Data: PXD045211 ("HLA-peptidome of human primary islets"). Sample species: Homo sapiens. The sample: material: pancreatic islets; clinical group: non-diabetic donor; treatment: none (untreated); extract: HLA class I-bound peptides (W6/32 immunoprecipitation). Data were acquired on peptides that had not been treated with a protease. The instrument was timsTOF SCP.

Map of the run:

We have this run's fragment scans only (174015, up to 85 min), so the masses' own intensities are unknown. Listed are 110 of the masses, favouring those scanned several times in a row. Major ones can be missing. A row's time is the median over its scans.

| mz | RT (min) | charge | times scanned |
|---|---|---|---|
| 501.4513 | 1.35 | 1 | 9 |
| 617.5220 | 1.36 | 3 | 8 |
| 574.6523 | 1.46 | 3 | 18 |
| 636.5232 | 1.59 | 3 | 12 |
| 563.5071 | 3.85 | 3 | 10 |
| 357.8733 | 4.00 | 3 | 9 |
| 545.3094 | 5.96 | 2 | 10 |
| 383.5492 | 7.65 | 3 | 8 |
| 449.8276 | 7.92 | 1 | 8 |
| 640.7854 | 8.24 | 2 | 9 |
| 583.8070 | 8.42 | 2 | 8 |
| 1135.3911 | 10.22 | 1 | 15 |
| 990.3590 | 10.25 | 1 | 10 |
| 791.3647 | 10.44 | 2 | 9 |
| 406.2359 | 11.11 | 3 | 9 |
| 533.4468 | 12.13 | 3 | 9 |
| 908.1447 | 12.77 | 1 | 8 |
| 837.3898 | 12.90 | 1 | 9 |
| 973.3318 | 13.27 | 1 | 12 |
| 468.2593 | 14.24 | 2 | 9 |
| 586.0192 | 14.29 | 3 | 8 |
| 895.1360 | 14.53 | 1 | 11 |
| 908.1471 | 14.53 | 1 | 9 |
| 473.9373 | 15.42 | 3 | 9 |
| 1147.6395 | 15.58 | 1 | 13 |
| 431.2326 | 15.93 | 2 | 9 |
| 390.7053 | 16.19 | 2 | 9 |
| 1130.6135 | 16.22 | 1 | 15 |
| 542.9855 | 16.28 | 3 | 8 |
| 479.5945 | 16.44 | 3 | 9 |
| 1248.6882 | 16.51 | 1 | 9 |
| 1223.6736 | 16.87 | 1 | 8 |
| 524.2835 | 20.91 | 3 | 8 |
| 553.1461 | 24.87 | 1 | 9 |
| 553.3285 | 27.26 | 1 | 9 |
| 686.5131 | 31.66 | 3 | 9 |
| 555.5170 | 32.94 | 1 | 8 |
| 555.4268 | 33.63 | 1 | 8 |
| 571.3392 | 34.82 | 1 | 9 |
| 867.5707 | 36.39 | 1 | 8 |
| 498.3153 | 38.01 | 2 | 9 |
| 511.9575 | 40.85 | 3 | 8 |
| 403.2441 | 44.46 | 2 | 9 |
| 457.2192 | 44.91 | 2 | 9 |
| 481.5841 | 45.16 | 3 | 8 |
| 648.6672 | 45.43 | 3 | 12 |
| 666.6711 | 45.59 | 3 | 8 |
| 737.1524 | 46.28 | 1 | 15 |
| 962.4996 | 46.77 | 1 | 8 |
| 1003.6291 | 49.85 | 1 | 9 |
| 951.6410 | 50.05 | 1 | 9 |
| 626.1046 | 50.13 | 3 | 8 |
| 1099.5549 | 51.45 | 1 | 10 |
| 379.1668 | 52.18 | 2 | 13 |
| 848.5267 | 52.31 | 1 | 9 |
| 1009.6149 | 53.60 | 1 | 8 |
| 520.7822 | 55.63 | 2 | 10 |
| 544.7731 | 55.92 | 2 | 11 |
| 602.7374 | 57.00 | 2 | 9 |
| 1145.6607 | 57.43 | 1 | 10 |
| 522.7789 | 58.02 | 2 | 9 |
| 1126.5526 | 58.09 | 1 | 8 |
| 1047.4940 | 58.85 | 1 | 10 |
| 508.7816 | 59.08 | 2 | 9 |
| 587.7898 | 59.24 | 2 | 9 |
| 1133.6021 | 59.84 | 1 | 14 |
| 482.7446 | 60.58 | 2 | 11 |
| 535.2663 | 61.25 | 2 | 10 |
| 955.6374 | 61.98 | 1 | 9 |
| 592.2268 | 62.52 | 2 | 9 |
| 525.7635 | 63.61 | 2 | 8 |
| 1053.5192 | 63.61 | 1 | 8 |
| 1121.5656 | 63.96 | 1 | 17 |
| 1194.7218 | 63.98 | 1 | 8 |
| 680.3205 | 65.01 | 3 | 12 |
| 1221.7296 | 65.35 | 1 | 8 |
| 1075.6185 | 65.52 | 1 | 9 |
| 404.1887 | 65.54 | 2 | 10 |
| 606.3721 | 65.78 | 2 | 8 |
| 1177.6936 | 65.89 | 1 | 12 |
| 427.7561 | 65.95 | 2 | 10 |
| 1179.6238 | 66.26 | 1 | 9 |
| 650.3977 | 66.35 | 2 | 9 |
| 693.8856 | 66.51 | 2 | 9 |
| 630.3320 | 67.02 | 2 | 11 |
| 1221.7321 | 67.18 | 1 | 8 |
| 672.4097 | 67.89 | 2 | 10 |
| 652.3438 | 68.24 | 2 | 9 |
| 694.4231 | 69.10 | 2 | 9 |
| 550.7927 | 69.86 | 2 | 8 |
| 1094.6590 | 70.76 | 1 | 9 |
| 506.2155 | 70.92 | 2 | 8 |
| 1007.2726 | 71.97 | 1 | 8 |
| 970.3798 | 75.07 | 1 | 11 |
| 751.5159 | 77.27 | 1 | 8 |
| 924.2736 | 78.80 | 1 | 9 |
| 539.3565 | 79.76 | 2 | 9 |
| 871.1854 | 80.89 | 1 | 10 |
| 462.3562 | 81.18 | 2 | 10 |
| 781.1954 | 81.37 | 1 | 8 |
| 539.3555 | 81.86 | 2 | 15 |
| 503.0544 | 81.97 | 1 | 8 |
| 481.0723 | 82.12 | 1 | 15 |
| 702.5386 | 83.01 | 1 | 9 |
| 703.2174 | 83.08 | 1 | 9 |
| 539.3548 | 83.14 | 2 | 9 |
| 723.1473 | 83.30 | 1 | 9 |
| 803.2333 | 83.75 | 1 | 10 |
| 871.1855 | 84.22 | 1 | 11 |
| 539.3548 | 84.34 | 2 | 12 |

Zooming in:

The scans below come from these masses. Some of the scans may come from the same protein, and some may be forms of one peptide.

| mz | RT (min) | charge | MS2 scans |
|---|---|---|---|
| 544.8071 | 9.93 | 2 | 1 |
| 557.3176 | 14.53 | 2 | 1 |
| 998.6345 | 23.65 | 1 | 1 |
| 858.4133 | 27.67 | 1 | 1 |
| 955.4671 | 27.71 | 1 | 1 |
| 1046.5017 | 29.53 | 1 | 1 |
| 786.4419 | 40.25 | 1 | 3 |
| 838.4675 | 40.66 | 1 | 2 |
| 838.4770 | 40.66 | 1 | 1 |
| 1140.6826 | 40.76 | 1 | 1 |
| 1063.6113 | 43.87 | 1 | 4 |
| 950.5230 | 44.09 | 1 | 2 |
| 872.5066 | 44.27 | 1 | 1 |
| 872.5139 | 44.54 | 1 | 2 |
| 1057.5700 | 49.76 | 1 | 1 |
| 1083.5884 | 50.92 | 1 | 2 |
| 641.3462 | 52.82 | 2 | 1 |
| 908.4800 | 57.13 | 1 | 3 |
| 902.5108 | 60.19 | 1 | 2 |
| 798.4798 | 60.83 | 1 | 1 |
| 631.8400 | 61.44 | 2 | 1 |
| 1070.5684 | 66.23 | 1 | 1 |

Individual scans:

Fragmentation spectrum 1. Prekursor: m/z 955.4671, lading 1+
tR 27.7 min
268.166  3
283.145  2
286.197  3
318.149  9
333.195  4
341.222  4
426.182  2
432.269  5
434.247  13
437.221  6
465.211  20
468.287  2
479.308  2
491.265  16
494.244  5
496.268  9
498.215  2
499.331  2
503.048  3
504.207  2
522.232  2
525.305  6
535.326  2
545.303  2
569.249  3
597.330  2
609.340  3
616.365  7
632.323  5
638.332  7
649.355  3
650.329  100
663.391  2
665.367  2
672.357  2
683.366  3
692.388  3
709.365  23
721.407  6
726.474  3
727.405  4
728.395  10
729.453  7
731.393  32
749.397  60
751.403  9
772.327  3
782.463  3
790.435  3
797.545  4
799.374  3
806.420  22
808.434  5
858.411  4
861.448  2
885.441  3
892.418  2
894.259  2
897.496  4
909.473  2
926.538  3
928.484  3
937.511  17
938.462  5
Best match: PGYFGKVGM [99%]
From: Large ribosomal subunit protein uL15 (RPL27A, P46776)
Fragment assignments: y4 (434.247) | y5 (491.265) | y6 (638.332) | y8 (858.411) | b3 (318.149) | b4 (465.211) | b5 (522.232) | b6 (650.329) | b7 (749.397) | b8 (806.420) | b6-18 (632.323) | b7-18 (731.393) | a4 (437.221) | a5 (494.244) | a7 (721.407) | FGK internal (333.195)

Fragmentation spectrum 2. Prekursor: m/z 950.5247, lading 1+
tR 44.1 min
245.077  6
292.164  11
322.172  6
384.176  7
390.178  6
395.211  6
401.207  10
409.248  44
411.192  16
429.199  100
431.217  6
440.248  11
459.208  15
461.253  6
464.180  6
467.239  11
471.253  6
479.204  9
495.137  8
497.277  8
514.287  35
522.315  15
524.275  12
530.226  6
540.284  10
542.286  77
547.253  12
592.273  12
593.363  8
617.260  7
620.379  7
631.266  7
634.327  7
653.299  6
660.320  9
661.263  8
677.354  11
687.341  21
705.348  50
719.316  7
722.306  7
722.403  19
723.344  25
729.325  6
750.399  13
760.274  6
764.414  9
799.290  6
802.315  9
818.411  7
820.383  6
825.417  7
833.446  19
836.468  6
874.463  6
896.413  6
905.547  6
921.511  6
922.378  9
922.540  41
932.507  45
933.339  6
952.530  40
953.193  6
Best match: LDEAIYKV [99%]
From: Dynein regulatory complex protein 10 (IQCD, Q96DY2)
Fragment assignments: y3 (409.248) | y4 (522.315) | y5 (593.363) | y6 (722.403) | b4 (429.199) | b5 (542.286) | b6 (705.348) | b7 (833.446) | b4-18 (411.192) | b5-18 (524.275) | b6-18 (687.341) | a4 (401.207) | a5 (514.287) | a6 (677.354) | precursor-18 (932.507) | DE internal (245.077) | YK internal (292.164)

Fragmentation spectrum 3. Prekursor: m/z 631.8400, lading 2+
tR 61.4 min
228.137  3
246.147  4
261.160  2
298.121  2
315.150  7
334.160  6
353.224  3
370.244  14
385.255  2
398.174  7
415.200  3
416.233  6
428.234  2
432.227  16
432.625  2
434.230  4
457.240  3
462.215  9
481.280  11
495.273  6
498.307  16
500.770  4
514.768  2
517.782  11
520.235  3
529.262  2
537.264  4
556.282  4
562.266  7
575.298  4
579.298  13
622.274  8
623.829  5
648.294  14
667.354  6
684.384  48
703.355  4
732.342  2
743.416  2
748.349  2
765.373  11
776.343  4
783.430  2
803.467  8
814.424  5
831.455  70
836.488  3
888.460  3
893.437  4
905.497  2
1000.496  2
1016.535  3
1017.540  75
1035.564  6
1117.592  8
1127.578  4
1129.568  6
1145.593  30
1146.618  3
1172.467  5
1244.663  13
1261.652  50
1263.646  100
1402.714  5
Best match: KQIQWFWQV [99%]
From: NEDD4-like E3 ubiquitin-protein ligase WWP2 (WWP2, O00308)
Fragment assignments: y2 (246.147) | y3 (432.227) | y4 (579.298) | y5 (765.373) | y6 (893.437) | b3 (370.244) | b4 (498.307) | b5 (684.384) | b6 (831.455) | b6(2+) (416.233) | b7 (1017.540) | b8 (1145.593) | y2-18 (228.137) | y3-17 (415.200) | y4-17 (562.266) | y5-17 (748.349) | b3-17 (353.224) | b4-17 (481.280) | b5-17 (667.354) | b6-17 (814.424) | b7-17 (1000.496) | b8-18 (1127.578) | a6 (803.467) | a8 (1117.592) | QW internal (315.150) | WF internal (334.160) | IQW internal (428.234) | QWF internal (462.215) | WFW internal (520.235) | IQWF internal (575.298) | QWFW internal (648.294)

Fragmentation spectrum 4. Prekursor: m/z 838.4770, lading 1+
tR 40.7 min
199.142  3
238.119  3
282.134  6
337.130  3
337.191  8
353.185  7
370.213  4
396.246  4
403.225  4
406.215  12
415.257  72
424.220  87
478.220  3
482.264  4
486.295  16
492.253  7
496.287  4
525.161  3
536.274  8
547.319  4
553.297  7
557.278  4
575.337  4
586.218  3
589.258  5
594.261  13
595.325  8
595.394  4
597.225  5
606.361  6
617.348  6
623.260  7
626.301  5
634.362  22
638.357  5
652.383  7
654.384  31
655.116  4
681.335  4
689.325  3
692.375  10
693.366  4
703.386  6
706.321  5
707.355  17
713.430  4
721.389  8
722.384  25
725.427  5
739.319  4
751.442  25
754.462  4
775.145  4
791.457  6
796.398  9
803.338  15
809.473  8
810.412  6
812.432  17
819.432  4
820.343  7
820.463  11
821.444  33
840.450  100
Best match: SPPAAPLSV [99%]
From: NEDD4-like E3 ubiquitin-protein ligase WWP2 (WWP2, O00308)
Fragment assignments: y4 (415.257) | y5 (486.295) | y7 (654.384) | y8 (751.442) | b4 (353.185) | b5 (424.220) | b7 (634.362) | b8 (721.389) | b5-18 (406.215) | b8-18 (703.386) | a7 (606.361) | precursor-18 (820.463) | precursor-17 (821.444) | PPAA internal (337.191) | PPAAPL internal (547.319)

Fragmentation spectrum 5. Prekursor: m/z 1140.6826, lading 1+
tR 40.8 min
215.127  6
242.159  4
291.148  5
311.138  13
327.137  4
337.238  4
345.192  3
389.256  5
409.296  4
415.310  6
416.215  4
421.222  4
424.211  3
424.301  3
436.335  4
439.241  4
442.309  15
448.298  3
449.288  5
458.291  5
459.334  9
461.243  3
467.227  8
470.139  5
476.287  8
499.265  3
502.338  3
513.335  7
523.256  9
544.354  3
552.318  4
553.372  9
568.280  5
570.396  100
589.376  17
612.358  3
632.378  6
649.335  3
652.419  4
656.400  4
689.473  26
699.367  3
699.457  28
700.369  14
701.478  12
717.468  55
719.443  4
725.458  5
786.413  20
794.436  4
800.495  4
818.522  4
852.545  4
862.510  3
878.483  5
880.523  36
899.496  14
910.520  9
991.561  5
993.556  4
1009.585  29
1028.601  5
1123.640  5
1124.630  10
Best match: KLLSKFYEL [99%]
From: Ubiquitin carboxyl-terminal hydrolase 48 (USP48, Q86UV5)
Fragment assignments: y3 (424.211) | y5 (699.367) | y6 (786.413) | y7 (899.496) | b4 (442.309) | b5 (570.396) | b6 (717.468) | b7 (880.523) | b8 (1009.585) | b4-18 (424.301) | b5-17 (553.372) | b6-18 (699.457) | b7-18 (862.510) | b8-18 (991.561) | a6 (689.473) | a7 (852.545) | precursor-17 (1123.640) | FY internal (311.138) | KFY internal (439.241) | LSKF internal (476.287) | KFYE internal (568.280)

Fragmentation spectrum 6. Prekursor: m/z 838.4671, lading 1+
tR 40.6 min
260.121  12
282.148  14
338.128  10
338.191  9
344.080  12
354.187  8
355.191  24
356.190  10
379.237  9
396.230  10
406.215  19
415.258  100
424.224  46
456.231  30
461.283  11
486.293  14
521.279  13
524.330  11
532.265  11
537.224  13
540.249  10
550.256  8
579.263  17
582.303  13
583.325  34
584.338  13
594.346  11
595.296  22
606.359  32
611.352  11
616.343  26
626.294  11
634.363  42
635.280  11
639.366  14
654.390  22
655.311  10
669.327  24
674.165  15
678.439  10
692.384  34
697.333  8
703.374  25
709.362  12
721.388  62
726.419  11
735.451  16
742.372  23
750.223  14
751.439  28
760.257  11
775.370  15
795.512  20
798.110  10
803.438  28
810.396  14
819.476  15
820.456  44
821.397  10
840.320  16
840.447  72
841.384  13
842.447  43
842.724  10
Same precursor as scan 4 and at about the same time. Recurring here: that scan's b5, b7, b8, y4, y5, y7 and y8.
Best match: SPPAAPLSV [99%]
From: NEDD4-like E3 ubiquitin-protein ligase WWP2 (WWP2, O00308)
Fragment assignments: y4 (415.258) | y5 (486.293) | y7 (654.390) | y8 (751.439) | b3 (282.148) | b5 (424.224) | b6 (521.279) | b7 (634.363) | b8 (721.388) | b5-18 (406.215) | b7-18 (616.343) | b8-18 (703.374) | a5 (396.230) | a7 (606.359) | precursor-18 (820.456)

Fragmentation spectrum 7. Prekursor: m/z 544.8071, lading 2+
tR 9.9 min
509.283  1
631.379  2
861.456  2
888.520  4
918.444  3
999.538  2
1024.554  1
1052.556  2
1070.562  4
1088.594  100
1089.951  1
Best match: AEEKIKSVGGA [90%]
From: Large ribosomal subunit protein uL15 (RPL27A, P46776)
Fragment assignments: y7 (631.379) | y9 (888.520) | y10(2+) (509.283) | b10 (999.538) | precursor (1088.594)

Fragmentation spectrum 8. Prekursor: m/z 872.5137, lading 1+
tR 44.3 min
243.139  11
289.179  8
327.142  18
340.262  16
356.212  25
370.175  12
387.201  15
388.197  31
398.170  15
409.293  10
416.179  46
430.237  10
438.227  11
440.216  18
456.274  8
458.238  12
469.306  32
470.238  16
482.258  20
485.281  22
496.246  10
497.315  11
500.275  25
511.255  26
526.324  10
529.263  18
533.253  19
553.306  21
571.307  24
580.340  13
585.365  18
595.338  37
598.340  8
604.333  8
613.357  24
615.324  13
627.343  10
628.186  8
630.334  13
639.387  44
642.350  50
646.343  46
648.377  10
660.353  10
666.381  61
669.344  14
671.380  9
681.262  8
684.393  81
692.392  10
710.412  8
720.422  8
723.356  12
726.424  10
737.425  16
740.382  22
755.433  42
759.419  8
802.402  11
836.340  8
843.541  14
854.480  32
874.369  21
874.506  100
Best match: IILEGSAAV [99%]
From: cAMP-dependent protein kinase type I-alpha regulatory subunit (PRKAR1A, P10644)
Fragment assignments: y6 (533.253) | y7 (646.343) | y8 (759.419) | b3 (340.262) | b4 (469.306) | b5 (526.324) | b6 (613.357) | b7 (684.393) | b8 (755.433) | b7-18 (666.381) | b8-18 (737.425) | a6 (585.365)

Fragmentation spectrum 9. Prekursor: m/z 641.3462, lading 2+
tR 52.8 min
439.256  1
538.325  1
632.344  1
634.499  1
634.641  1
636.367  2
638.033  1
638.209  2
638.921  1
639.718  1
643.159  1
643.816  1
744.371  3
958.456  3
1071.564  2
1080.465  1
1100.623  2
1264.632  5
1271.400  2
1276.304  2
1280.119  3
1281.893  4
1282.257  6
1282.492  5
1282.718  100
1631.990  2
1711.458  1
Best match: PIIDVVRSGYY [90%]
From: Large ribosomal subunit protein uL15 (RPL27A, P46776)
Fragment assignments: y6 (744.371) | y8 (958.456) | y9 (1071.564) | b4 (439.256) | b5 (538.325) | b10 (1100.623) | precursor-18(2+) (632.344)

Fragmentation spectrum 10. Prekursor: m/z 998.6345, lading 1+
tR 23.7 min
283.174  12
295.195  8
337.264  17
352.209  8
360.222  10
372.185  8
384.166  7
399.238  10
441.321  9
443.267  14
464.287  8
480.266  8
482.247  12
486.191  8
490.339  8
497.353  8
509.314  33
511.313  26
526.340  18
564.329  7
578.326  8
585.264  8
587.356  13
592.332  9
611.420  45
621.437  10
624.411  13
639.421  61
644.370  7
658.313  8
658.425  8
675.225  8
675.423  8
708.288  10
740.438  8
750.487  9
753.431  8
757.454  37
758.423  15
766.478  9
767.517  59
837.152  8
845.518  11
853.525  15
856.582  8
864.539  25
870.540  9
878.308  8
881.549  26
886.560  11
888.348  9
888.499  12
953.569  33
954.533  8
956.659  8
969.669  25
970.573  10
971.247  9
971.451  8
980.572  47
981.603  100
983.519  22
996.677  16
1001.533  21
Best match: KLLGNIKNV [99%]
From: Peptidyl-prolyl cis-trans isomerase FKBP3 (FKBP3, Q00688)
Fragment assignments: y3 (360.222) | y5 (587.356) | y6 (644.370) | y7 (757.454) | y8 (870.540) | b5 (526.340) | b6 (639.421) | b7 (767.517) | b8 (881.549) | y7-17 (740.438) | y8-17 (853.525) | b5-17 (509.314) | b7-17 (750.487) | b8-17 (864.539) | a6 (611.420) | precursor-17 (981.603)

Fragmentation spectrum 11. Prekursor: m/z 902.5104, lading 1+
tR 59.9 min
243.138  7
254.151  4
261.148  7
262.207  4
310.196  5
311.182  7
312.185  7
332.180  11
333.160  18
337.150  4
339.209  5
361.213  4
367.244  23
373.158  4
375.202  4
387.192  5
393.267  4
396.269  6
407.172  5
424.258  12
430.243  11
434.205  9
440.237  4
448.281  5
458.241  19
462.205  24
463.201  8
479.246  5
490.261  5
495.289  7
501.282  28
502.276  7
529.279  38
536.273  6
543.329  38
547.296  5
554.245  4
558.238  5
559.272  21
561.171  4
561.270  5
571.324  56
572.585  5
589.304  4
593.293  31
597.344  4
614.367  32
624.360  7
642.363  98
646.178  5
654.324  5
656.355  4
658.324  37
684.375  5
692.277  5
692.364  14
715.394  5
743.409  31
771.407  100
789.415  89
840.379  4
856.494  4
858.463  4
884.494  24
Best match: LPVGGFAEL [99%]
From: NEDD4-like E3 ubiquitin-protein ligase WWP2 (WWP2, O00308)
Fragment assignments: y2 (261.148) | y3 (332.180) | y4 (479.246) | y5 (536.273) | y6 (593.293) | y7 (692.364) | y8 (789.415) | b5 (424.258) | b6 (571.324) | b7 (642.363) | b8 (771.407) | y2-18 (243.138) | b7-18 (624.360) | a6 (543.329) | a7 (614.367) | a8 (743.409) | precursor-18 (884.494) | PVG internal (254.151) | GGFA internal (333.160) | PVGGF internal (458.241) | PVGGFA internal (529.279)

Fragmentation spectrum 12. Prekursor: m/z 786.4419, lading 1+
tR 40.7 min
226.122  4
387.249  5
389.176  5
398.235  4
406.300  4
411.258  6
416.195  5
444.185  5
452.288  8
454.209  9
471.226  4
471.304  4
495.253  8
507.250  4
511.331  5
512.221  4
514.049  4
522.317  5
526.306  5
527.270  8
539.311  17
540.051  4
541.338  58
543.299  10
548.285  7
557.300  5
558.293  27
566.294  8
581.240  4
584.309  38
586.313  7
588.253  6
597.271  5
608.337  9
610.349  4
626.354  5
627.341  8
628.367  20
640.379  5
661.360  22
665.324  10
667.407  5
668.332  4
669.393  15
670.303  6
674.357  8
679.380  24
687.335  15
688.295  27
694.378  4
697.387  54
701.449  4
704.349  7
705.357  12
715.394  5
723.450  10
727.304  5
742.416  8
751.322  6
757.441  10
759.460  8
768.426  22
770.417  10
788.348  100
Best match: ASSPAGLLA [90%]; alternatively TGSPALGLA [5%]
From: Homeobox protein Nkx-6.1 (NKX6-1, P78426)
Fragment assignments (best match): y6 (541.338) | y7 (628.367) | y8 (715.394) | b6 (471.226) | b7 (584.309) | b8 (697.387) | y7-18 (610.349) | b7-18 (566.294) | b8-18 (679.380) | a8 (669.393) | precursor-18 (768.426) | PAG internal (226.122) | PAGLL internal (452.288)

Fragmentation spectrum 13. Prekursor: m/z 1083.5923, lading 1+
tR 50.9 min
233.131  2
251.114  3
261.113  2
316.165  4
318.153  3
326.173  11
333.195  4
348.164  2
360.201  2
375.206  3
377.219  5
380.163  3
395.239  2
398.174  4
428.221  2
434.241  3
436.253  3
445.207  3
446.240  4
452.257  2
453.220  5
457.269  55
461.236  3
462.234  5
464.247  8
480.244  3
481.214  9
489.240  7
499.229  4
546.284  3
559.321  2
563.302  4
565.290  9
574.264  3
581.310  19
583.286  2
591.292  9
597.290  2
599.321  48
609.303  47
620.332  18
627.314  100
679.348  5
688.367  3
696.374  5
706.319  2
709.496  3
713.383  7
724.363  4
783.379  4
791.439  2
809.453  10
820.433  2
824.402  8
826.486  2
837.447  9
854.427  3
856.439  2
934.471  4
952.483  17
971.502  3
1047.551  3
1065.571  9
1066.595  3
Best match: KTFSYPLDL [99%]
From: Trafficking protein particle complex subunit 4 (TRAPPC4, Q9Y296)
Fragment assignments: y3 (360.201) | y4 (457.269) | y5 (620.332) | y7 (854.427) | b3 (377.219) | b4 (464.247) | b5 (627.314) | b6 (724.363) | b7 (837.447) | b8 (952.483) | b4-18 (446.240) | b5-18 (609.303) | b7-17 (820.433) | b8-18 (934.471) | a4 (436.253) | a5 (599.321) | a6 (696.374) | a7 (809.453) | precursor-18 (1065.571) | PLD internal (326.173) | FSY-18 internal (380.163) | FSY internal (398.174) | SYPL internal (461.236) | YPLD internal (489.240)

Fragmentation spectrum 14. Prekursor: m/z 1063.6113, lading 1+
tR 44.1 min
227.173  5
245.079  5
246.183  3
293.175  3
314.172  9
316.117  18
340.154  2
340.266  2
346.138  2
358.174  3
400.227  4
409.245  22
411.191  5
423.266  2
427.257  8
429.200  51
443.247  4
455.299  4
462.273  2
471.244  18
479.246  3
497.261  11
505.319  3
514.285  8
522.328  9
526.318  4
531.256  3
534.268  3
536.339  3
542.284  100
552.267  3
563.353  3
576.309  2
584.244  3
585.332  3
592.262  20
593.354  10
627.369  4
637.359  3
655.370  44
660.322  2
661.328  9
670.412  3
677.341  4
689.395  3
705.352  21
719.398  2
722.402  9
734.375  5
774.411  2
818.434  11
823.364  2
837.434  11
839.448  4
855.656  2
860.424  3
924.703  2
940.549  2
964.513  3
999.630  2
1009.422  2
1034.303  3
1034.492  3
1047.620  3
Relative to scan 2, this peptide measures about 113.09 Da heavier. Recurring here: scan 2's y3, y4, y5 and y6. Shifted by that mass: that scan's b4 to 542.284 (b5 here), b5 to 655.370 (b6 here), b6 to 818.434 (b7 here).
Best match: ILDEAIYKV [99%]
From: Dynein regulatory complex protein 10 (IQCD, Q96DY2)
Fragment assignments: y2 (246.183) | y3 (409.245) | y4 (522.328) | y5 (593.354) | y6 (722.402) | y7 (837.434) | b2 (227.173) | b4 (471.244) | b5 (542.284) | b6 (655.370) | b7 (818.434) | y4-17 (505.319) | b6-18 (637.359) | a4 (443.247) | a5 (514.285) | a6 (627.369) | DE internal (245.079) | EAI internal (314.172) | DEA internal (316.117) | LDEA internal (429.200)

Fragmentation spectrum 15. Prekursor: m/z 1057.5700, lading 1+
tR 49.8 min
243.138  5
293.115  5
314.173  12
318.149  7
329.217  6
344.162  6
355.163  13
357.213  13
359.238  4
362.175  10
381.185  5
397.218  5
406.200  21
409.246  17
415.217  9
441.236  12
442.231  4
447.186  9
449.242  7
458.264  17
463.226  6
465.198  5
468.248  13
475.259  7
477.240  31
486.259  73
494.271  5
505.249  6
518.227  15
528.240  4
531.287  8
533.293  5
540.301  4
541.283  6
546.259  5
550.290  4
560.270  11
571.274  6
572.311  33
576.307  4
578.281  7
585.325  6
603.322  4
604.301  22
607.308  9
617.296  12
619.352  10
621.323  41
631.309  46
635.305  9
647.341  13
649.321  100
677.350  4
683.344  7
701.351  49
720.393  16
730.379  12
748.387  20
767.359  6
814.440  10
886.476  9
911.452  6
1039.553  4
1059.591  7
Best match: ATALEYVYK [99%]
From: Biogenesis of lysosome-related organelles complex 1 subunit 1 (BLOC1S1, P78537)
Fragment assignments: y3 (409.246) | y4 (572.311) | y5 (701.351) | y6 (814.440) | b4 (357.213) | b5 (486.259) | b6 (649.321) | b7 (748.387) | b8 (911.452) | y5-18 (683.344) | b5-18 (468.248) | b6-18 (631.309) | b7-18 (730.379) | a4 (329.217) | a5 (458.264) | a6 (621.323) | a7 (720.393) | precursor-18 (1039.553) | LE internal (243.138) | EY internal (293.115) | ALE internal (314.173) | LEY internal (406.200) | TALE internal (415.217) | ALEY internal (477.240)

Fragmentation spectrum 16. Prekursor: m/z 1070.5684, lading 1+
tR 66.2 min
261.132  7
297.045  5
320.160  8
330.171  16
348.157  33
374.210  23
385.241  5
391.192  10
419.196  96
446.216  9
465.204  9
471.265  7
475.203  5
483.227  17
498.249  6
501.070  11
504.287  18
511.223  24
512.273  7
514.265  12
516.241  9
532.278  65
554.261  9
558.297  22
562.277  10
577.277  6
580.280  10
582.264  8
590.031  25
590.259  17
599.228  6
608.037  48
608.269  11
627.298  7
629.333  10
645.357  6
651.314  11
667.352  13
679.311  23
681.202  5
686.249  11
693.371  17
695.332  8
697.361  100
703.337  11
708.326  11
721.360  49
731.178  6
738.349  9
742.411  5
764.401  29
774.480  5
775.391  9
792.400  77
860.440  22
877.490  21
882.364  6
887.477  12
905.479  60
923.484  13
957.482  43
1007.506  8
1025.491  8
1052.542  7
Best match: IPYPSYAIF [99%]
From: N-sulphoglucosamine sulphohydrolase (SGSH, P51688)
Fragment assignments: y6 (697.361) | y8 (957.482) | b3 (374.210) | b4 (471.265) | b5 (558.297) | b6 (721.360) | b7 (792.400) | b8 (905.479) | b8-18 (887.477) | a6 (693.371) | a7 (764.401) | a8 (877.490) | precursor-18 (1052.542) | YPS internal (348.157) | PSYA internal (419.196) | YPSY internal (511.223) | PSYAI internal (532.278) | PYPSY internal (608.269) | PYPSYA internal (679.311)

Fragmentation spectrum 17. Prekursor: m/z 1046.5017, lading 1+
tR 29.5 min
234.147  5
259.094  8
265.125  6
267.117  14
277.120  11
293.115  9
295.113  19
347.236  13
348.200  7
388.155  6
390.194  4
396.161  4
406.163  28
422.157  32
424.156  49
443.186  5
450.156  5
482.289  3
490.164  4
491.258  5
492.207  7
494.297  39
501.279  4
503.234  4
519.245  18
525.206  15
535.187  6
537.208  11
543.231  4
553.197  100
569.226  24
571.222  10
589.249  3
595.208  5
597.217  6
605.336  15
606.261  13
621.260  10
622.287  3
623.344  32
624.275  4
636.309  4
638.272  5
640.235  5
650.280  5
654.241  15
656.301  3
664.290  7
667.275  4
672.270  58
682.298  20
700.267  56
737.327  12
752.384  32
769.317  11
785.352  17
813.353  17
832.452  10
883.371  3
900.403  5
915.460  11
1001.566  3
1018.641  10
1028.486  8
Best match: MYEEFLSK [99%]
From: cAMP-dependent protein kinase type I-alpha regulatory subunit (PRKAR1A, P10644) (or a close relative)
Fragment assignments: y2 (234.147) | y3 (347.236) | y4 (494.297) | y5 (623.344) | y6 (752.384) | y7 (915.460) | b2 (295.113) | b3 (424.156) | b4 (553.197) | b5 (700.267) | b6 (813.353) | b7 (900.403) | y5-18 (605.336) | b4-18 (535.187) | a2 (267.117) | a3 (396.161) | a4 (525.206) | a5 (672.270) | a6 (785.352) | precursor-18 (1028.486) | EE internal (259.094) | YE-28 internal (265.125) | EF internal (277.120) | YE internal (293.115) | FLS internal (348.200) | EEF-18 internal (388.155) | EEF internal (406.163) | YEE internal (422.157) | EEFL internal (519.245) | YEEF internal (569.226)

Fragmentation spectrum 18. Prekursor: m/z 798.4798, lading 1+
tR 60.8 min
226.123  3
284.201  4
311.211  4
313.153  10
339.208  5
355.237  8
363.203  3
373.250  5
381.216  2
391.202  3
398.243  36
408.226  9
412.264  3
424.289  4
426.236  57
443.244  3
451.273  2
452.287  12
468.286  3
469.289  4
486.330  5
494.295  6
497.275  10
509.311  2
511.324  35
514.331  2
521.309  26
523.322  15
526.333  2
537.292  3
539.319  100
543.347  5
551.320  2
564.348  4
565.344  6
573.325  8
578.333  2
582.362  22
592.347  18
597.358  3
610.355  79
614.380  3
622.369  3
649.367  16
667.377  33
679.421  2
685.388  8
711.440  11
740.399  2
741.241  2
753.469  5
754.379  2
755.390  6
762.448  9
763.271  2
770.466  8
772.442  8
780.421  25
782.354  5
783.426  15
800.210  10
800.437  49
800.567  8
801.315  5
Best match: SPAGLLAGL [95%]
From: Homeobox protein Nkx-6.1 (NKX6-1, P78426)
Fragment assignments: y4 (373.250) | y5 (486.330) | y6 (543.347) | y7 (614.380) | y8 (711.440) | b4 (313.153) | b5 (426.236) | b6 (539.319) | b7 (610.355) | b8 (667.377) | y4-18 (355.237) | b5-18 (408.226) | b6-18 (521.309) | b7-18 (592.347) | b8-18 (649.367) | a5 (398.243) | a6 (511.324) | a7 (582.362) | PAG internal (226.123) | GLL internal (284.201) | PAGL internal (339.208) | PAGLL internal (452.287) | PAGLLA internal (523.322)

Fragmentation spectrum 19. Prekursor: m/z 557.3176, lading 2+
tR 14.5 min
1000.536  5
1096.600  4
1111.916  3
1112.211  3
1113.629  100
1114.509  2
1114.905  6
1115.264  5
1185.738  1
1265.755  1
Best match: no peptide assigned

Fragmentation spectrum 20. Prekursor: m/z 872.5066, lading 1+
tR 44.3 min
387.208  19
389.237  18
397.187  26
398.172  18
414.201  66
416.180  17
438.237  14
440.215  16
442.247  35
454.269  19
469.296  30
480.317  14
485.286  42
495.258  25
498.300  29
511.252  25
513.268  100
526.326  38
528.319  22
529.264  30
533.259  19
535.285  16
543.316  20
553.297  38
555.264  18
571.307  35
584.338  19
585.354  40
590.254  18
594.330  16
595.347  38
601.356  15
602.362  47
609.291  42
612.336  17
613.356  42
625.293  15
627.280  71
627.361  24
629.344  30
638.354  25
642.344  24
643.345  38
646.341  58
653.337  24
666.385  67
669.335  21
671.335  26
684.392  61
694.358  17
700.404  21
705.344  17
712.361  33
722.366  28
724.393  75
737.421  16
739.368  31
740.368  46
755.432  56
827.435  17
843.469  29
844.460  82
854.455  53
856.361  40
Same precursor as scan 8 and at about the same time. The peaks in common include that scan's b4, b5, b6, b7, b8, y6 and y7.
Best match: IILEGSAAV [99%]
From: cAMP-dependent protein kinase type I-alpha regulatory subunit (PRKAR1A, P10644)
Fragment assignments: y6 (533.259) | y7 (646.341) | b4 (469.296) | b5 (526.326) | b6 (613.356) | b7 (684.392) | b8 (755.432) | b6-18 (595.347) | b7-18 (666.385) | b8-18 (737.421) | a6 (585.354)

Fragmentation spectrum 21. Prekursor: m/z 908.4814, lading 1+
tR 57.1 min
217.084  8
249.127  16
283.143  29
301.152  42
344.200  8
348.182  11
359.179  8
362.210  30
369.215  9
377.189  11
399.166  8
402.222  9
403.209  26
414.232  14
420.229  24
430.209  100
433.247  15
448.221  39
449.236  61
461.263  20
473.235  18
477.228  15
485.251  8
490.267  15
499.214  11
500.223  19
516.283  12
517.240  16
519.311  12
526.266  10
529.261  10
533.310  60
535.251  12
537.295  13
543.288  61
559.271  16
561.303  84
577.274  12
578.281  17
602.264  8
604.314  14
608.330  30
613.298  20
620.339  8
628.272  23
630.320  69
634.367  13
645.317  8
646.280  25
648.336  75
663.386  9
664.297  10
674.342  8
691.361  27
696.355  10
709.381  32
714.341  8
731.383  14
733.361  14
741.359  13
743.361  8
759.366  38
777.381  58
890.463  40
Best match: AQTFLSEI [99%]
From: Single-stranded DNA-binding protein 2 (SSBP2, P81877) (or a close relative)
Fragment assignments: y3 (348.182) | y4 (461.263) | y5 (608.330) | y6 (709.381) | b3 (301.152) | b4 (448.221) | b5 (561.303) | b6 (648.336) | b7 (777.381) | y6-18 (691.361) | b4-18 (430.209) | b5-18 (543.288) | b6-18 (630.320) | b7-18 (759.366) | a4 (420.229) | a5 (533.310) | a6 (620.339) | precursor-18 (890.463) | SE internal (217.084) | TF internal (249.127) | TFL-18 internal (344.200) | QTF-18 internal (359.179) | TFL internal (362.210) | QTF internal (377.189) | TFLS internal (449.236) | QTFL internal (490.267)

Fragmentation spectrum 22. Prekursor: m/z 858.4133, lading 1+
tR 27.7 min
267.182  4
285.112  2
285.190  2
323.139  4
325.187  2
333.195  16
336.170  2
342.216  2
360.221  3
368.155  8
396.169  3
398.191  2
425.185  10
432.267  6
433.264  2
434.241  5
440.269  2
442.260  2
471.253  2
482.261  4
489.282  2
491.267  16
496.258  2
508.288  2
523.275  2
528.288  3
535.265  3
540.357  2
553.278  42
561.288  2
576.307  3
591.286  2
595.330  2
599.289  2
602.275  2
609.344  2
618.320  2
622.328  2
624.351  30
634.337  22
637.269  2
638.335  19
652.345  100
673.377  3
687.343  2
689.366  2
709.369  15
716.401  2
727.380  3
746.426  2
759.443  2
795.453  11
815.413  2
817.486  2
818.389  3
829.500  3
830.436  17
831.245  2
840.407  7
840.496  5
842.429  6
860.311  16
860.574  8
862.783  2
Compared with scan 1, the neutral mass is about 97.05 Da lighter. The peaks in common include scan 1's y4, y5 and y6. Shifted by that mass: that scan's b4 to 368.155 (b3 here), b5 to 425.185 (b4 here), b6 to 553.278 (b5 here), b7 to 652.345 (b6 here), b8 to 709.369 (b7 here).
Best match: GYFGKVGM [99%]
From: Large ribosomal subunit protein uL15 (RPL27A, P46776)
Fragment assignments: y4 (434.241) | y5 (491.267) | y6 (638.335) | b3 (368.155) | b4 (425.185) | b5 (553.278) | b6 (652.345) | b7 (709.369) | b5-18 (535.265) | b6-18 (634.337) | a6 (624.351) | precursor-18 (840.407) | GKV internal (285.190) | FGK internal (333.195) | GKVG internal (342.216) | FGKV internal (432.267) | YFGK internal (496.258) | FGKV internal 13C (433.264)

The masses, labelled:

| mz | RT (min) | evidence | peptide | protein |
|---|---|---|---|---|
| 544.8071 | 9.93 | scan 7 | AEEKIKSVGGA | RPL27A |
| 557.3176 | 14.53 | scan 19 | unknown | - |
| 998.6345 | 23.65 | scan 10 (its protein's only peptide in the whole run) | KLLGNIKNV | FKBP3 (rests on one peptide) |
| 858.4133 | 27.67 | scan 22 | GYFGKVGM | RPL27A |
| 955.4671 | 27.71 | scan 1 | PGYFGKVGM | RPL27A |
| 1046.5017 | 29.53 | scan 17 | MYEEFLSK | PRKAR1A (or a close relative) |
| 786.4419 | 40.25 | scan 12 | ASSPAGLLA | NKX6-1 |
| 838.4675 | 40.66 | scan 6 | SPPAAPLSV | WWP2 |
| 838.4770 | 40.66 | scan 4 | SPPAAPLSV | WWP2 |
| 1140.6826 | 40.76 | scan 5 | KLLSKFYEL | USP48 |
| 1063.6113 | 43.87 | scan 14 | ILDEAIYKV | IQCD |
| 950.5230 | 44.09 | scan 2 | LDEAIYKV | IQCD |
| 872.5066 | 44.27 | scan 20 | IILEGSAAV | PRKAR1A |
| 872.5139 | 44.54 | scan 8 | IILEGSAAV | PRKAR1A |
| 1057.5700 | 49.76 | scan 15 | ATALEYVYK | BLOC1S1 |
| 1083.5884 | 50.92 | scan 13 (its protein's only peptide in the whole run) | KTFSYPLDL | TRAPPC4 (rests on one peptide) |
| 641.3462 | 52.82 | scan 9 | PIIDVVRSGYY | RPL27A |
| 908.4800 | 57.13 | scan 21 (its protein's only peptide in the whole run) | AQTFLSEI | SSBP2 (or a close relative) (rests on one peptide) |
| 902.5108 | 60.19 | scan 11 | LPVGGFAEL | WWP2 |
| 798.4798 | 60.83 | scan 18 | SPAGLLAGL | NKX6-1 |
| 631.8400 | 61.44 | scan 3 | KQIQWFWQV | WWP2 |
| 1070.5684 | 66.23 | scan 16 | IPYPSYAIF | SGSH |

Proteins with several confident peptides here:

- Scans 1, 7, 9 and 22: 4 peptides of Large ribosomal subunit protein uL15 (RPL27A, P46776). These scans cover residues 50-58, 99-109 and 133-143 of its 148 residues.
- Scans 2 and 14: 2 peptides of Dynein regulatory complex protein 10 (IQCD, Q96DY2). These scans cover residues 55-63 of its 449 residues.
- Scans 3, 4, 6 and 11: 3 peptides of NEDD4-like E3 ubiquitin-protein ligase WWP2 (WWP2, O00308). These scans cover residues 255-263, 774-782 and 804-812 of its 870 residues.
- Scans 8, 17 and 20: 2 peptides of cAMP-dependent protein kinase type I-alpha regulatory subunit (PRKAR1A, P10644). These scans cover residues 245-252 and 294-302 of its 381 residues. 1 of the peptides could also come from a close relative.
- Scans 12 and 18: 2 peptides of Homeobox protein Nkx-6.1 (NKX6-1, P78426). These scans cover residues 150-160 of its 367 residues.